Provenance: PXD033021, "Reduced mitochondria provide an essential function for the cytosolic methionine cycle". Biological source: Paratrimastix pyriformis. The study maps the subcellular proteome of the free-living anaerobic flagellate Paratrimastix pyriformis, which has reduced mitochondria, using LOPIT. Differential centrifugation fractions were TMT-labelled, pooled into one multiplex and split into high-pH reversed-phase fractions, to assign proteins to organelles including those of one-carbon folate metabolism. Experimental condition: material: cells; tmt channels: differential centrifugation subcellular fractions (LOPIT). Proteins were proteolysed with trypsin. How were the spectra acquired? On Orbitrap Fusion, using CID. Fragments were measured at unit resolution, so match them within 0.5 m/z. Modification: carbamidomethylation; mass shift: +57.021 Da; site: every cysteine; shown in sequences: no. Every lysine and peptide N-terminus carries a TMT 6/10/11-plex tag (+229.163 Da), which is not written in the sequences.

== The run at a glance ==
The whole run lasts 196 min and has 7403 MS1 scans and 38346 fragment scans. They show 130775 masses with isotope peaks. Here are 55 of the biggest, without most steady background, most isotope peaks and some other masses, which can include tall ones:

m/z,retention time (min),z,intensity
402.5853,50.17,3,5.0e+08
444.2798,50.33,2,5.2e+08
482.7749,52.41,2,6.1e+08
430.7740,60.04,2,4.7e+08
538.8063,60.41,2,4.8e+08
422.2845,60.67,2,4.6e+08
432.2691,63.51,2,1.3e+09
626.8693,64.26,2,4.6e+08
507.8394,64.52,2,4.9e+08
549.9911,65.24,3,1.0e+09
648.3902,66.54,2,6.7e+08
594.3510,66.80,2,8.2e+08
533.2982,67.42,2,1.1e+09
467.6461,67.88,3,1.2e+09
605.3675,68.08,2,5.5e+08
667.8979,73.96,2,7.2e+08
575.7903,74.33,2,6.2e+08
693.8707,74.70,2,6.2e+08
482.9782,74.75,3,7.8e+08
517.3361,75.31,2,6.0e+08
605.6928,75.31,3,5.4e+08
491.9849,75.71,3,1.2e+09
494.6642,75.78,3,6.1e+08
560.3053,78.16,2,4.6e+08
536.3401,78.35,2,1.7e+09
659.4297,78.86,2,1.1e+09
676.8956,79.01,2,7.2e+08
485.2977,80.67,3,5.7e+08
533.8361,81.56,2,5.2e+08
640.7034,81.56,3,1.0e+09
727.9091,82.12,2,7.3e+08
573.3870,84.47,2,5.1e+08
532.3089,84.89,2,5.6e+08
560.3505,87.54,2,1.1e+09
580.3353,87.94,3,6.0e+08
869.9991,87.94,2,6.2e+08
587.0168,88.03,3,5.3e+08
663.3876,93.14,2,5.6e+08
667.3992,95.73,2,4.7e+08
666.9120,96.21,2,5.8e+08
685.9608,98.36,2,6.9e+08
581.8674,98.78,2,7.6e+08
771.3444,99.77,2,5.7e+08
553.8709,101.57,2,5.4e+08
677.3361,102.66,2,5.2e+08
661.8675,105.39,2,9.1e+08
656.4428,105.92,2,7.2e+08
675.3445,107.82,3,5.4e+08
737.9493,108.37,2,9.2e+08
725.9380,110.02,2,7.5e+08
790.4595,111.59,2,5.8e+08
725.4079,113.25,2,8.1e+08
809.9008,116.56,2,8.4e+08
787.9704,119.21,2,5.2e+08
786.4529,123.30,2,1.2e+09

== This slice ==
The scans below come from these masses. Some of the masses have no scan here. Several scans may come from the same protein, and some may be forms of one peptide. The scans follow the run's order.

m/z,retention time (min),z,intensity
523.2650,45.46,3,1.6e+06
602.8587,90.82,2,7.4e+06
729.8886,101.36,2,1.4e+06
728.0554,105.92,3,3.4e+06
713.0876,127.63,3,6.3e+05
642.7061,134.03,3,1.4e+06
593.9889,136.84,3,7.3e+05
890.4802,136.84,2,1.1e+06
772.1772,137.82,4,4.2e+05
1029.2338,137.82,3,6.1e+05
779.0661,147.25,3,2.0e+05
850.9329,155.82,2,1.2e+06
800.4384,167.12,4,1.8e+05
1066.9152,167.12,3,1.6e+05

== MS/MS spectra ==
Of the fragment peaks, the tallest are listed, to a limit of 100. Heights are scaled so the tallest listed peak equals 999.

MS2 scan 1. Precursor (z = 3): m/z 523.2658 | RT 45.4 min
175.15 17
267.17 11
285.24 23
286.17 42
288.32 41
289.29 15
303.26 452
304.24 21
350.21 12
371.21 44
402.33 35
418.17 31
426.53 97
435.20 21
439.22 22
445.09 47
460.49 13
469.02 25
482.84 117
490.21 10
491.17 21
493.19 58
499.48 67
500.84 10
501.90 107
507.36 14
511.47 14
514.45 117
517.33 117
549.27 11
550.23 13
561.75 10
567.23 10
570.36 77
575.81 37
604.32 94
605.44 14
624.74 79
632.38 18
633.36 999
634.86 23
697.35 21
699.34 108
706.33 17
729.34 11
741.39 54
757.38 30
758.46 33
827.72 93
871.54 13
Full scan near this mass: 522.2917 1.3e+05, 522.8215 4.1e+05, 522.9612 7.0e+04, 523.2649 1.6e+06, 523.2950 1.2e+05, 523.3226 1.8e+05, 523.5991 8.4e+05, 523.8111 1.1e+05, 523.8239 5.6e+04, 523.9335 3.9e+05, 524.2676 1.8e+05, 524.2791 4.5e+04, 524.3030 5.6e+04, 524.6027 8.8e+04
Peaks accounted for: 303.26 is y2 +QR | 418.17 is y3 +D | 604.32 is y4 +W | 741.39 is y5 +H | 371.21 is y5^2 | 435.20 is y6^2 +Q | 402.33 is b2 +TA | 499.48 is b3 +P | 570.36 is b4 +A | 699.34 is b5 +E | 482.84 is b7^2 +QH | 575.81 is b8^2 +W | 633.36 is b9^2 +D | 697.35 is b10^2 +Q | 285.24 is y2-18 | 286.17 is y2-17 | 426.53 is y6-18^2 | 517.33 is precursor-18^3 | 605.44 is y4 M+1
ID: TAPAEQHWDQR [confident, 99%]

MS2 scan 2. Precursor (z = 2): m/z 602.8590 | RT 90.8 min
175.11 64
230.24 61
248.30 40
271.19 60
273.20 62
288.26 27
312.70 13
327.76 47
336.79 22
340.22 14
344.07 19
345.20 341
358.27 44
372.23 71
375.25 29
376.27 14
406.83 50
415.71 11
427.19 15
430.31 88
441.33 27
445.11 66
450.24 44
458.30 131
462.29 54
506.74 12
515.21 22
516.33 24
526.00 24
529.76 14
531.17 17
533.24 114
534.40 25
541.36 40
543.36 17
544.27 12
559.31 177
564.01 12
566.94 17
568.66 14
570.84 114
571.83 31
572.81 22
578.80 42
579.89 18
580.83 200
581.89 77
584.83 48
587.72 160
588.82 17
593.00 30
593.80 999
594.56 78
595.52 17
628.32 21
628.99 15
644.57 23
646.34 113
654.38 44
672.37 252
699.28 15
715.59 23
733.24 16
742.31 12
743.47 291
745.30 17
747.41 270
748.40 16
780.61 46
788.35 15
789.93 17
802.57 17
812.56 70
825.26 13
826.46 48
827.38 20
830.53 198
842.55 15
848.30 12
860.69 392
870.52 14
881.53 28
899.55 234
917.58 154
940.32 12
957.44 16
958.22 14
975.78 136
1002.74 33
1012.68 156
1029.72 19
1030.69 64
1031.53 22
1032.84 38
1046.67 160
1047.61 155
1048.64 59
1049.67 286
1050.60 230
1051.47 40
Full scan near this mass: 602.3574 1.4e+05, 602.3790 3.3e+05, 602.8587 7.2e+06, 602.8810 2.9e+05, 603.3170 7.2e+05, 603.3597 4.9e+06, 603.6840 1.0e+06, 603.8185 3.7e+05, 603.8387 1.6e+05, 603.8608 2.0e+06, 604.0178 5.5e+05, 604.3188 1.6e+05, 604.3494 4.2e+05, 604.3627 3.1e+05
Peaks accounted for: 175.11 is y1 +R | 288.26 is y2 +L | 375.25 is y3 +S | 462.29 is y4 +S | 533.24 is y5 +A | 646.34 is y6 +L | 747.41 is y7 +T | 860.69 is y8 +I | 345.20 is b1 +D | 458.30 is b2 +I | 559.31 is b3 +T | 672.37 is b4 +L | 743.47 is b5 +A | 830.53 is b6 +S | 917.58 is b7 +S | 1030.69 is b8 +L | 271.19 is y2-17 | 358.27 is y3-17 | 515.21 is y5-18 | 516.33 is y5-17 | 628.32 is y6-18 | 541.36 is b3-18 | 654.38 is b4-18 | 812.56 is b6-18 | 899.55 is b7-18 | 1012.68 is b8-18 | 430.31 is a2 | 593.80 is precursor-18^2 | 534.40 is y5 M+1 | 748.40 is y7 M+1 | 1031.53 is b8 M+1
ID: DITLASSLR [confident, 99%]

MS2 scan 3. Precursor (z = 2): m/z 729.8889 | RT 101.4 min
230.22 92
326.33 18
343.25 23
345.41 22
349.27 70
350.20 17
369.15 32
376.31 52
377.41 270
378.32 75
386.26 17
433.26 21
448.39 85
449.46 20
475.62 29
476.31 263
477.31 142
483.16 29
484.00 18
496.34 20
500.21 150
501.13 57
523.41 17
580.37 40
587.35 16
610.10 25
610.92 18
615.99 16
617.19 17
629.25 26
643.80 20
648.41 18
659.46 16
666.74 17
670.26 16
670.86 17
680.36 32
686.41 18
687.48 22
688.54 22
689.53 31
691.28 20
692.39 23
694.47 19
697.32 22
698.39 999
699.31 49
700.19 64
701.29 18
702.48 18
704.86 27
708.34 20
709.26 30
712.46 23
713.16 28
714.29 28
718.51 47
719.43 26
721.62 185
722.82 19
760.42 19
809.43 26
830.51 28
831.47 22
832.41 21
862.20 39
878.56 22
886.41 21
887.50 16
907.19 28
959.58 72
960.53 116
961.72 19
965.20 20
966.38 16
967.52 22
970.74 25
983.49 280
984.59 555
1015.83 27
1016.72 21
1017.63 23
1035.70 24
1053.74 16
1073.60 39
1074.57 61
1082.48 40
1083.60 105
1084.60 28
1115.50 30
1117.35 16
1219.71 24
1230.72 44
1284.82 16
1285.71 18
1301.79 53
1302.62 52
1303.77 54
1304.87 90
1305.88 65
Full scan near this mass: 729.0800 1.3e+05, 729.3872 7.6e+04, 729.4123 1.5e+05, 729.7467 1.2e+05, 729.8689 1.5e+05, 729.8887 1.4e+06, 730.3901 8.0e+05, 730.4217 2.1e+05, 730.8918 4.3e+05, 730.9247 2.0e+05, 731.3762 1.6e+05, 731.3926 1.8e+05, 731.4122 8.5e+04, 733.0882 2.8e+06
Peaks accounted for: 500.21 is y4 | 629.25 is y5 +E | 886.41 is y7 +WA | 983.49 is y8 +P | 1082.48 is y9 +V | 377.41 is b1 +F | 476.31 is b2 +V | 830.51 is b5 +PWA | 959.58 is b6 +E | 1073.60 is b7 +N | 369.15 is y3-17 | 349.27 is a1 | 448.39 is a2 | 378.32 is b1 M+1 | 501.13 is y4 M+1
ID: FVPWAENPNR [confident, 99%]

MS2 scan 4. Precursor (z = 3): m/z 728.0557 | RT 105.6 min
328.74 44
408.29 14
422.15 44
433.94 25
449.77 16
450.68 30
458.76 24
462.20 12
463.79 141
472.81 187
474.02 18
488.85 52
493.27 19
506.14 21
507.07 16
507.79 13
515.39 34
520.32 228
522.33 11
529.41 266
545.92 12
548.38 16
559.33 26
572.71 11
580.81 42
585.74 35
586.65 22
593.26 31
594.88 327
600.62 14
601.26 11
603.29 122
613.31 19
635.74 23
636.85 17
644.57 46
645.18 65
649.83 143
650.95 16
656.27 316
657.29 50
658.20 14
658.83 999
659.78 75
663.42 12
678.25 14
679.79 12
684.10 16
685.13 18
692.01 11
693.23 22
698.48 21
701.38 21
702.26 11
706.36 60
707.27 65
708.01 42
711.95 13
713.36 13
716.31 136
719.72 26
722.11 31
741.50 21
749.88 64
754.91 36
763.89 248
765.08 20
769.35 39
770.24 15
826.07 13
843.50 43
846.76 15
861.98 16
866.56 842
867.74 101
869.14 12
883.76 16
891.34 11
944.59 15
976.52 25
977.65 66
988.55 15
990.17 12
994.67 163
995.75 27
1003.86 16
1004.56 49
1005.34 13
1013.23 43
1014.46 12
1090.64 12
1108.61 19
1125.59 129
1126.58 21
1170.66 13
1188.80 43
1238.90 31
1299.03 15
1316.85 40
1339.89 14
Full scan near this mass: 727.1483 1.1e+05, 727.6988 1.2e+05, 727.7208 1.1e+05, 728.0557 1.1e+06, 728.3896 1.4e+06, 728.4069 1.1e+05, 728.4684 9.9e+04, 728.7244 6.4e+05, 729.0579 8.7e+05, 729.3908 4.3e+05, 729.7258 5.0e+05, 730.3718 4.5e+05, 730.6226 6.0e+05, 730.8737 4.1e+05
Peaks accounted for: 559.33 is y5 | 656.27 is y6 +P | 328.74 is y6^2 | 769.35 is y7 +L | 866.56 is y8 +P | 433.94 is y8^2 | 994.67 is y9 +Q | 1125.59 is y10 +M | 593.26 is b3 +YEA | 706.36 is b4 +L | 843.50 is b5 +H | 472.81 is b6^2 +T | 529.41 is b7^2 +L | 1188.80 is b8 +M | 594.88 is b8^2 | 1316.85 is b9 +Q | 658.83 is b9^2 | 763.89 is b11^2 +PL | 1004.56 is b16^2 | 463.79 is b6-18^2 | 520.32 is b7-18^2 | 649.83 is b9-18^2 | 657.29 is y6 M+1 | 770.24 is y7 M+1 | 867.74 is y8 M+1 | 995.75 is y9 M+1 | 1126.58 is y10 M+1
ID: YEALHTLMQPLPPGTER [confident, 99%]

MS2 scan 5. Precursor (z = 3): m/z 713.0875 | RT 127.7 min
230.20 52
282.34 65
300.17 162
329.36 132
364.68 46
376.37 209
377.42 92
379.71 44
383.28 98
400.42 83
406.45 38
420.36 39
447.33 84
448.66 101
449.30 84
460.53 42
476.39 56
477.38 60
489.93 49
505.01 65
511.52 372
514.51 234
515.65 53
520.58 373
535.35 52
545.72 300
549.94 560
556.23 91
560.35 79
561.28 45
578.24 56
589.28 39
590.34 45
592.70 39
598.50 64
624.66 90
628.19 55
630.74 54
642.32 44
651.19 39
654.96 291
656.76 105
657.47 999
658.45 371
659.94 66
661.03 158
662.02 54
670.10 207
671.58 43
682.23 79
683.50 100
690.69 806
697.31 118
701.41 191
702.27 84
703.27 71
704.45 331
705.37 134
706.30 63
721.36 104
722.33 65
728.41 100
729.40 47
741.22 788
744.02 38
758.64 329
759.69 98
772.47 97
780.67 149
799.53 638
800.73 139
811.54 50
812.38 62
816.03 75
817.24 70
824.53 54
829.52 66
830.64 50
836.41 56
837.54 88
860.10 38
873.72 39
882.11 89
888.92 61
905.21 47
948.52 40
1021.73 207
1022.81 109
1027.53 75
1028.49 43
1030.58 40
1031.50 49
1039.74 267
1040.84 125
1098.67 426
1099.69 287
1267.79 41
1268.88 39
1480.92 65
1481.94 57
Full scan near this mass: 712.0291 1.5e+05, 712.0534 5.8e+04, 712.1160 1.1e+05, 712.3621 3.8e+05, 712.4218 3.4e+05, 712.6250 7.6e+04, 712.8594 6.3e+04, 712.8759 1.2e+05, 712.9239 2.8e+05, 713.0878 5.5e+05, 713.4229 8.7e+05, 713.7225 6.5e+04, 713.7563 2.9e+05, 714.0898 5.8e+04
Peaks accounted for: 376.37 is y1 +K | 447.33 is y2 +A | 758.64 is y5 +TPI | 829.52 is y6 +A | 1039.74 is y8 +PL | 520.58 is y8^2 | 556.23 is y9^2 +A | 670.10 is y11^2 +PM | 728.41 is b6 | 799.53 is b7 +A | 400.42 is b7^2 | 1027.53 is b9 +PM | 514.51 is b9^2 | 1098.67 is b10 +A | 549.94 is b10^2 | 598.50 is b11^2 +P | 654.96 is b12^2 +L | 690.69 is b13^2 +A | 1021.73 is y8-18 | 661.03 is y11-18^2 | 780.67 is b15-18^2 | 329.36 is y4^2 or b5^2 | 657.47 is b5 or y4 | 741.22 is y13^2 or b14^2 | 729.40 is b6 M+1 | 759.69 is y5 M+1 | 800.73 is b7 M+1 | 1022.81 is y8-18 M+1 | 1028.49 is b9 M+1 | 1040.84 is y8 M+1 | 1099.69 is b10 M+1
ID: DALGAAAPMAPLATPIAK [confident, 99%]

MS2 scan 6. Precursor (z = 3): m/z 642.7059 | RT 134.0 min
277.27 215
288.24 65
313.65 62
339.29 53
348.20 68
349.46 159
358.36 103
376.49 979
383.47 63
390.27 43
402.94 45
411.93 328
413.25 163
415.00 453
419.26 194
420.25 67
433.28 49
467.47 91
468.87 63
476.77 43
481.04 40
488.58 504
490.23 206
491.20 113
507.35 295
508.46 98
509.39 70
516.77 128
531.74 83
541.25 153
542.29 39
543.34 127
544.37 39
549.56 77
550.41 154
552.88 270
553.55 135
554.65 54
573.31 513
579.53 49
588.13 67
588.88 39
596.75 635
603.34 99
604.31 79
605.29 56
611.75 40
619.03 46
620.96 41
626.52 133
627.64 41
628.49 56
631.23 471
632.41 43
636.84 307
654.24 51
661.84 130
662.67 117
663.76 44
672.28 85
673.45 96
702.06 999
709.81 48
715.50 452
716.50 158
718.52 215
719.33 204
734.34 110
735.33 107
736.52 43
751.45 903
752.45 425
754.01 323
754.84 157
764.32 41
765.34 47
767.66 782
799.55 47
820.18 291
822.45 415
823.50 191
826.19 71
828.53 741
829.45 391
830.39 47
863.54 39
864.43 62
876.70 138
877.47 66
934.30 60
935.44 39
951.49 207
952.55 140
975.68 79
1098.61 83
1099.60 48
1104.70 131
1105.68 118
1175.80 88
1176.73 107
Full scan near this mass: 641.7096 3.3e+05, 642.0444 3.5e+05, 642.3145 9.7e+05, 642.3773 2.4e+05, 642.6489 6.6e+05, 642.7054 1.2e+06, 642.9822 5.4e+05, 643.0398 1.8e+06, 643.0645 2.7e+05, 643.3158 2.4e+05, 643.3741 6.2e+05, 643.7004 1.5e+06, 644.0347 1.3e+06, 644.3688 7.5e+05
Peaks accounted for: 413.25 is y3 +HTR | 541.25 is y4 +Q | 751.45 is y6 +PL | 376.49 is y6^2 | 822.45 is y7 +A | 411.93 is y7^2 | 951.49 is y8 +E | 1098.61 is y9 +F | 543.34 is b3 +SLI | 715.50 is b5 +TA | 828.53 is b6 +L | 975.68 is b7 +F | 488.58 is b7^2 | 1104.70 is b8 +E | 552.88 is b8^2 | 1175.80 is b9 +A | 876.70 is b14^2 | 734.34 is y6-17 | 542.29 is y4 M+1 | 544.37 is b3 M+1 | 716.50 is b5 M+1 | 752.45 is y6 M+1 | 823.50 is y7 M+1 | 829.45 is b6 M+1 | 952.55 is y8 M+1 | 1099.60 is y9 M+1
ID: SLITALFEAPLQHTR [confident, 99%]

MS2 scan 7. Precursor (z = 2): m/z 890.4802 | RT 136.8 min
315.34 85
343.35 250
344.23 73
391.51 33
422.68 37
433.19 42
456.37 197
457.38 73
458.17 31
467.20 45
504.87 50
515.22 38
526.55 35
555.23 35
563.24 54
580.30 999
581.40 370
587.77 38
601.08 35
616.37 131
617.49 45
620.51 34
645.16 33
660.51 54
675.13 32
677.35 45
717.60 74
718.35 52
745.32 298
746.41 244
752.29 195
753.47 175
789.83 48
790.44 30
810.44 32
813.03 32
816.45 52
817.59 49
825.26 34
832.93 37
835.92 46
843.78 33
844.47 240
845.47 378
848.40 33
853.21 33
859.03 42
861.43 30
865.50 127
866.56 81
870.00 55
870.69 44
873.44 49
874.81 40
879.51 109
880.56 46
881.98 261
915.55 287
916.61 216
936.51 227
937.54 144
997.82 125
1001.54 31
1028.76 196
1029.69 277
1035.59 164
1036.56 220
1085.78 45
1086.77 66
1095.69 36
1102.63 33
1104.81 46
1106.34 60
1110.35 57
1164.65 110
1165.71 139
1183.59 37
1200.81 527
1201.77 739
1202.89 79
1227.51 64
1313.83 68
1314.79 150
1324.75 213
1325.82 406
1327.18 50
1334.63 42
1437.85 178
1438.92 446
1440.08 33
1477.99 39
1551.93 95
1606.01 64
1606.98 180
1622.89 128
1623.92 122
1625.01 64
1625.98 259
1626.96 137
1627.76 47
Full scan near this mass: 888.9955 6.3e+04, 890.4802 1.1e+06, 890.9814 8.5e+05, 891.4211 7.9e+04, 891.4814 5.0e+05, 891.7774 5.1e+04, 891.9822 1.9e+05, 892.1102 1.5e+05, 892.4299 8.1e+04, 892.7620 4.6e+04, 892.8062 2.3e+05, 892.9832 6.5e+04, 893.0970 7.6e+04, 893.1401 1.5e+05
Peaks accounted for: 467.20 is y3 +YER | 580.30 is y4 +L | 752.29 is y6 +GD | 865.50 is y7 +L | 936.51 is y8 +A | 1035.59 is y9 +V | 1164.65 is y10 +E | 1324.75 is y11 +C | 1437.85 is y12 +L | 343.35 is b1 +L | 456.37 is b2 +L | 616.37 is b3 +C | 745.32 is b4 +E | 844.47 is b5 +V | 915.55 is b6 +A | 1028.76 is b7 +L | 1085.78 is b8 +G | 1200.81 is b9 +D | 1313.83 is b10 +L | 1606.01 is b12 +YE | 563.24 is y4-17 | 677.35 is y5-18 | 848.40 is y7-17 | 315.34 is a1 | 816.45 is a5 | 457.38 is b2 M+1 | 581.40 is y4 M+1 | 617.49 is b3 M+1 | 866.56 is y7 M+1 | 916.61 is b6 M+1 | 937.54 is y8 M+1
ID: LLCEVALGDLYER [confident, 99%]

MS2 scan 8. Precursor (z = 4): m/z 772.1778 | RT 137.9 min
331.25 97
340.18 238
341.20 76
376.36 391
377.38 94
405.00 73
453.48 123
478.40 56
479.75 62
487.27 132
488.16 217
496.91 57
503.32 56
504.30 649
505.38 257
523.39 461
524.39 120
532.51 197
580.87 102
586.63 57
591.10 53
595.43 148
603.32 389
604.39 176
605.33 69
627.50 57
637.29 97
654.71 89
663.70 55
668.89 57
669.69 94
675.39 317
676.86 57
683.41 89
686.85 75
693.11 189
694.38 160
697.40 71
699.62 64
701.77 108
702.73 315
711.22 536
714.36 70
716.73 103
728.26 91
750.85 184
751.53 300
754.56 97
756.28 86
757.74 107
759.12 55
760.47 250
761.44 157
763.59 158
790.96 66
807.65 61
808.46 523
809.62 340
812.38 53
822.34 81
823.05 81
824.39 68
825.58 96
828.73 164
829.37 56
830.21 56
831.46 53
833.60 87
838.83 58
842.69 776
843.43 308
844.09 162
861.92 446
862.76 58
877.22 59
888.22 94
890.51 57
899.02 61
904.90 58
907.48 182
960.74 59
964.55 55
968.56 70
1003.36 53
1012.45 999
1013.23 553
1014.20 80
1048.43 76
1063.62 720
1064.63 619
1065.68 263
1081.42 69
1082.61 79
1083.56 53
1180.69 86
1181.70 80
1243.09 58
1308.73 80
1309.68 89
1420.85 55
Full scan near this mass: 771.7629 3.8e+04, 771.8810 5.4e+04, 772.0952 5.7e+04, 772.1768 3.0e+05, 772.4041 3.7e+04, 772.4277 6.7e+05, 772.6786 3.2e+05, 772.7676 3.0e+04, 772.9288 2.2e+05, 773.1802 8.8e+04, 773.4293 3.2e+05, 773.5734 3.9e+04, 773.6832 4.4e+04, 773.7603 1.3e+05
Peaks accounted for: 376.36 is y1 +K | 504.30 is y2 +Q | 603.32 is y3 +V | 716.73 is y4 +I | 831.46 is y5 +D | 960.74 is y6 +E | 842.69 is y13^2 | 907.48 is y14^2 +E | 1012.45 is y16^2 +PL | 331.25 is b1 +T | 808.46 is b6 | 701.77 is b12^2 | 750.85 is b13^2 +P | 487.27 is y2-17 | 833.60 is y13-18^2 | 675.39 is b5-18 | 1063.62 is b9 or b19^2 | 377.38 is y1 M+1 | 505.38 is y2 M+1 | 809.62 is b6 M+1
ID: TPPPADPSAPLEPLSAQQVEDIVQK [confident, 99%]

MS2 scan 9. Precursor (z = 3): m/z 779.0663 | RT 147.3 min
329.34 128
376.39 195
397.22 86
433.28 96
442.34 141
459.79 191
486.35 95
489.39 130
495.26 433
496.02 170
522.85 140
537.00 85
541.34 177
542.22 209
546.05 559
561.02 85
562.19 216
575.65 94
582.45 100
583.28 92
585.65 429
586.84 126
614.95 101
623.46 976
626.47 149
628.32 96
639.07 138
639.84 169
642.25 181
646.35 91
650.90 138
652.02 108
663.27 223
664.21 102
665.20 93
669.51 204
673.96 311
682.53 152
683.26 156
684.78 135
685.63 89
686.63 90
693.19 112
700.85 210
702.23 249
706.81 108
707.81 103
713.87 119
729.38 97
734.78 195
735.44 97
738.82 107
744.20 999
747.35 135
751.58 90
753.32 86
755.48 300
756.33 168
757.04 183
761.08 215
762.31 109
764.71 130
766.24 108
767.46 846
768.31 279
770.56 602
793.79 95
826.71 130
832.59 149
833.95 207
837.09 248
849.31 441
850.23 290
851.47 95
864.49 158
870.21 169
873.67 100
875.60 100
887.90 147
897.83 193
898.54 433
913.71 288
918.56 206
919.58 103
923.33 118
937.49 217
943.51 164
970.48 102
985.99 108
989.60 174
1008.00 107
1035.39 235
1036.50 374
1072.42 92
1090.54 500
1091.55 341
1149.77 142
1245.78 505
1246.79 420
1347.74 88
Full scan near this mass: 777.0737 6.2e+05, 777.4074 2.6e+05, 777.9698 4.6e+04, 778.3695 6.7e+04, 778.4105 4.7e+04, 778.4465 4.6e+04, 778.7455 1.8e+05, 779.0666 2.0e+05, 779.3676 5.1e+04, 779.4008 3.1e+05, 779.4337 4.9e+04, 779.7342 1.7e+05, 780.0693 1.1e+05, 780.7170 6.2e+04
Peaks accounted for: 433.28 is y3 +EER | 562.19 is y4 +E | 663.27 is y5 +T | 849.31 is y6 +W | 1035.39 is y7 +W | 623.46 is y9^2 +PL | 673.96 is y10^2 +T | 442.34 is b2 +VL | 755.48 is b5 +PSE | 918.56 is b6 +Y | 989.60 is b7 +A | 495.26 is b7^2 | 1090.54 is b8 +T | 546.05 is b8^2 | 650.90 is b10^2 +PL | 744.20 is b11^2 +W | 837.09 is b12^2 +W | 664.21 is y5 M+1 | 756.33 is b5 M+1 | 850.23 is y6 M+1 | 919.58 is b6 M+1 | 1091.55 is b8 M+1
ID: VLPSEYATPLWWTEEER [confident, 99%]

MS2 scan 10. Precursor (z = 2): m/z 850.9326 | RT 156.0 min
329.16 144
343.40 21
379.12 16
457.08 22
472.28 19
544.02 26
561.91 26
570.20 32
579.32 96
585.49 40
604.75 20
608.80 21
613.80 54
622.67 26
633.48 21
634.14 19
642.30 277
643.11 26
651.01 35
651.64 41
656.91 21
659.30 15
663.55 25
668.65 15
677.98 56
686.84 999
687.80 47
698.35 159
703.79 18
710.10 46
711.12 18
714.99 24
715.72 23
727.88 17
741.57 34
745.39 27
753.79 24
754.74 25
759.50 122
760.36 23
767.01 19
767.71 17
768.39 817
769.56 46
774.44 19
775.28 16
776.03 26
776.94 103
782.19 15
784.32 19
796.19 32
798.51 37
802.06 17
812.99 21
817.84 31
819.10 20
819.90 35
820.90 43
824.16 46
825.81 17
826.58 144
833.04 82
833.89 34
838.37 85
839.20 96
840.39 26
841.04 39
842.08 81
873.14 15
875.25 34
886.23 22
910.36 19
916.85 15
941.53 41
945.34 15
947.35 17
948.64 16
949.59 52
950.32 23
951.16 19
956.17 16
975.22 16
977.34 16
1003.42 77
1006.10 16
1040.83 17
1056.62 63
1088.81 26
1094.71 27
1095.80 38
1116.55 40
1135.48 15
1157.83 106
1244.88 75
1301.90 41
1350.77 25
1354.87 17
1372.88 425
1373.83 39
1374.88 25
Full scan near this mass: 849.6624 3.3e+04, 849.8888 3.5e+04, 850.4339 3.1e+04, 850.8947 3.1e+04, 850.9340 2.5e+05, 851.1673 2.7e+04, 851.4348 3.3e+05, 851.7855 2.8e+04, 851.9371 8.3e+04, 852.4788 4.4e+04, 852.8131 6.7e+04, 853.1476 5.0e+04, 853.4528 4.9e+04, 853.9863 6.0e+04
Peaks accounted for: 329.16 is y2 +YF | 875.25 is y8 | 1003.42 is y9 +Q | 1116.55 is y10 +I | 343.40 is b1 +I | 585.49 is b3 +EL | 698.35 is b4 +I | 826.58 is b5 +Q | 941.53 is b6 +D | 1056.62 is b7 +D | 1157.83 is b8 +T | 1244.88 is b9 +S | 1301.90 is b10 +G | 1372.88 is b11 +A | 798.51 is a5 | 842.08 is precursor-18^2 | 1373.83 is b11 M+1
ID: IELIQDDTSGAYF [confident, 99%]

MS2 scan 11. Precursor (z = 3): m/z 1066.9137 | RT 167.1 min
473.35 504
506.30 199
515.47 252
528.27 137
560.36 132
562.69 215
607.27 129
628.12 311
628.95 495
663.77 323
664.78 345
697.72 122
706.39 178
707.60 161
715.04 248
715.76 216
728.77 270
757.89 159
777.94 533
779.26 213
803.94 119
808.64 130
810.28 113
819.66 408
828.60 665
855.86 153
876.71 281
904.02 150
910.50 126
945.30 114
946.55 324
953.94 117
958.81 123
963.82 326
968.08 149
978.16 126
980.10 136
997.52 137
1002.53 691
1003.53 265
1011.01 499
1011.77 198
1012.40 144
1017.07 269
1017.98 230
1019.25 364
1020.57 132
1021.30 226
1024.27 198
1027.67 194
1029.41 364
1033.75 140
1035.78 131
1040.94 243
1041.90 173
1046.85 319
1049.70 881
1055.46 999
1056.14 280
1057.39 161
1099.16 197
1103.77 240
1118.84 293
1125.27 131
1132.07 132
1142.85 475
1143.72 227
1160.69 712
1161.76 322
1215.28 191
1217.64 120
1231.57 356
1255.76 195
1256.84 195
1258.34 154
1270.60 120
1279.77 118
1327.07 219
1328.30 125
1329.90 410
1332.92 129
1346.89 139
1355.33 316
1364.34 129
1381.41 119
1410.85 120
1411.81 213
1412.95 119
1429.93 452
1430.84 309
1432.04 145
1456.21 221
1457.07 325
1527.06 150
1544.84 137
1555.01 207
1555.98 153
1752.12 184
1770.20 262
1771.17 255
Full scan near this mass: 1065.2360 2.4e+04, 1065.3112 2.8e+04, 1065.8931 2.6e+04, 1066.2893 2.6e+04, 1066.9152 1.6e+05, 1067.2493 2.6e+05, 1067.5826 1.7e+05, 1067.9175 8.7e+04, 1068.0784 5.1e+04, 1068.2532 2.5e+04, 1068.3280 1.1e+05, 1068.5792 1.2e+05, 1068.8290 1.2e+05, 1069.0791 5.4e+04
Peaks accounted for: 473.35 is y2 +PK | 560.36 is y3 +S | 1002.53 is y8 | 1103.77 is y9 +T | 1160.69 is y10 +G | 1231.57 is y11 +A | 1429.93 is y13 +PT | 715.76 is y13^2 | 1142.85 is b8 | 1255.76 is b9 +L | 1555.01 is b12 +AEV | 828.60 is b13^2 +T | 1770.20 is b14 +N | 1099.16 is b19^2 | 910.50 is b6-18 | 819.66 is b13-18^2 | 876.71 is b14-18^2 | 1011.01 is b17-18^2 | 1118.84 is b20-18^2 | 1029.41 is y19^2 or b7 | 1003.53 is y8 M+1 | 1143.72 is b8 M+1 | 1161.76 is y10 M+1 | 1430.84 is y13 M+1 | 1555.98 is b12 M+1 | 1771.17 is b14 M+1
ID: VQETLQTLLAEVTNPTAGTGPNSSSPK [confident, 99%]

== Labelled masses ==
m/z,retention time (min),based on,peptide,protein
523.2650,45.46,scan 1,TAPAEQHWDQR,Exportin-1/Importin-beta-like domain-containing protein (A0ABQ8UFC4)
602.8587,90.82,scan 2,DITLASSLR,Poly [ADP-ribose] polymerase (A0ABQ8UHS5)
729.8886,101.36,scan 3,FVPWAENPNR,Poly [ADP-ribose] polymerase (A0ABQ8UHS5)
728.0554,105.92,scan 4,YEALHTLMQPLPPGTER,Poly [ADP-ribose] polymerase (A0ABQ8UHS5)
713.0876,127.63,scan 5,DALGAAAPMAPLATPIAK,Histone-lysine N-methyltransferase SETD3 (A0ABQ8UM27)
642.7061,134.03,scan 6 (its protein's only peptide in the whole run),SLITALFEAPLQHTR,PARP (A0ABQ8UUE4) (rests on one peptide)
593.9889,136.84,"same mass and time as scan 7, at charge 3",LLCEVALGDLYER,Poly [ADP-ribose] polymerase (A0ABQ8UHS5)
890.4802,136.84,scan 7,LLCEVALGDLYER,Poly [ADP-ribose] polymerase (A0ABQ8UHS5)
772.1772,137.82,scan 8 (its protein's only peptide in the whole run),TPPPADPSAPLEPLSAQQVEDIVQK,Histone deacetylase 6 (A0ABQ8UAP2) (rests on one peptide)
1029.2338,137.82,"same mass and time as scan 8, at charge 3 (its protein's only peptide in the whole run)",TPPPADPSAPLEPLSAQQVEDIVQK,Histone deacetylase 6 (A0ABQ8UAP2) (rests on one peptide)
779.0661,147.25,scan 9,VLPSEYATPLWWTEEER,Histone-lysine N-methyltransferase SETD3 (A0ABQ8UM27)
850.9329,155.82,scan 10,IELIQDDTSGAYF,Poly [ADP-ribose] polymerase (A0ABQ8UHS5)
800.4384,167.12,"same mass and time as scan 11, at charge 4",VQETLQTLLAEVTNPTAGTGPNSSSPK,Exportin-1/Importin-beta-like domain-containing protein (A0ABQ8UFC4)
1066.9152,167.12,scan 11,VQETLQTLLAEVTNPTAGTGPNSSSPK,Exportin-1/Importin-beta-like domain-containing protein (A0ABQ8UFC4)

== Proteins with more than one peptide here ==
- Scans 1 and 11: 2 peptides of Exportin-1/Importin-beta-like domain-containing protein (PAPYR_7513, A0ABQ8UFC4). These scans cover residues 894-904 and 1032-1058 of its 1301 residues.
- Scans 2, 3, 4, 7 and 10: 5 peptides of Poly [ADP-ribose] polymerase (PAPYR_5894, A0ABQ8UHS5). These scans cover residues 35-47, 323-339, 377-386, 449-461 and 506-514 of its 546 residues.
- Scans 5 and 9: 2 peptides of Histone-lysine N-methyltransferase SETD3 (PAPYR_3915, A0ABQ8UM27). These scans cover residues 118-134 and 681-698 of its 948 residues.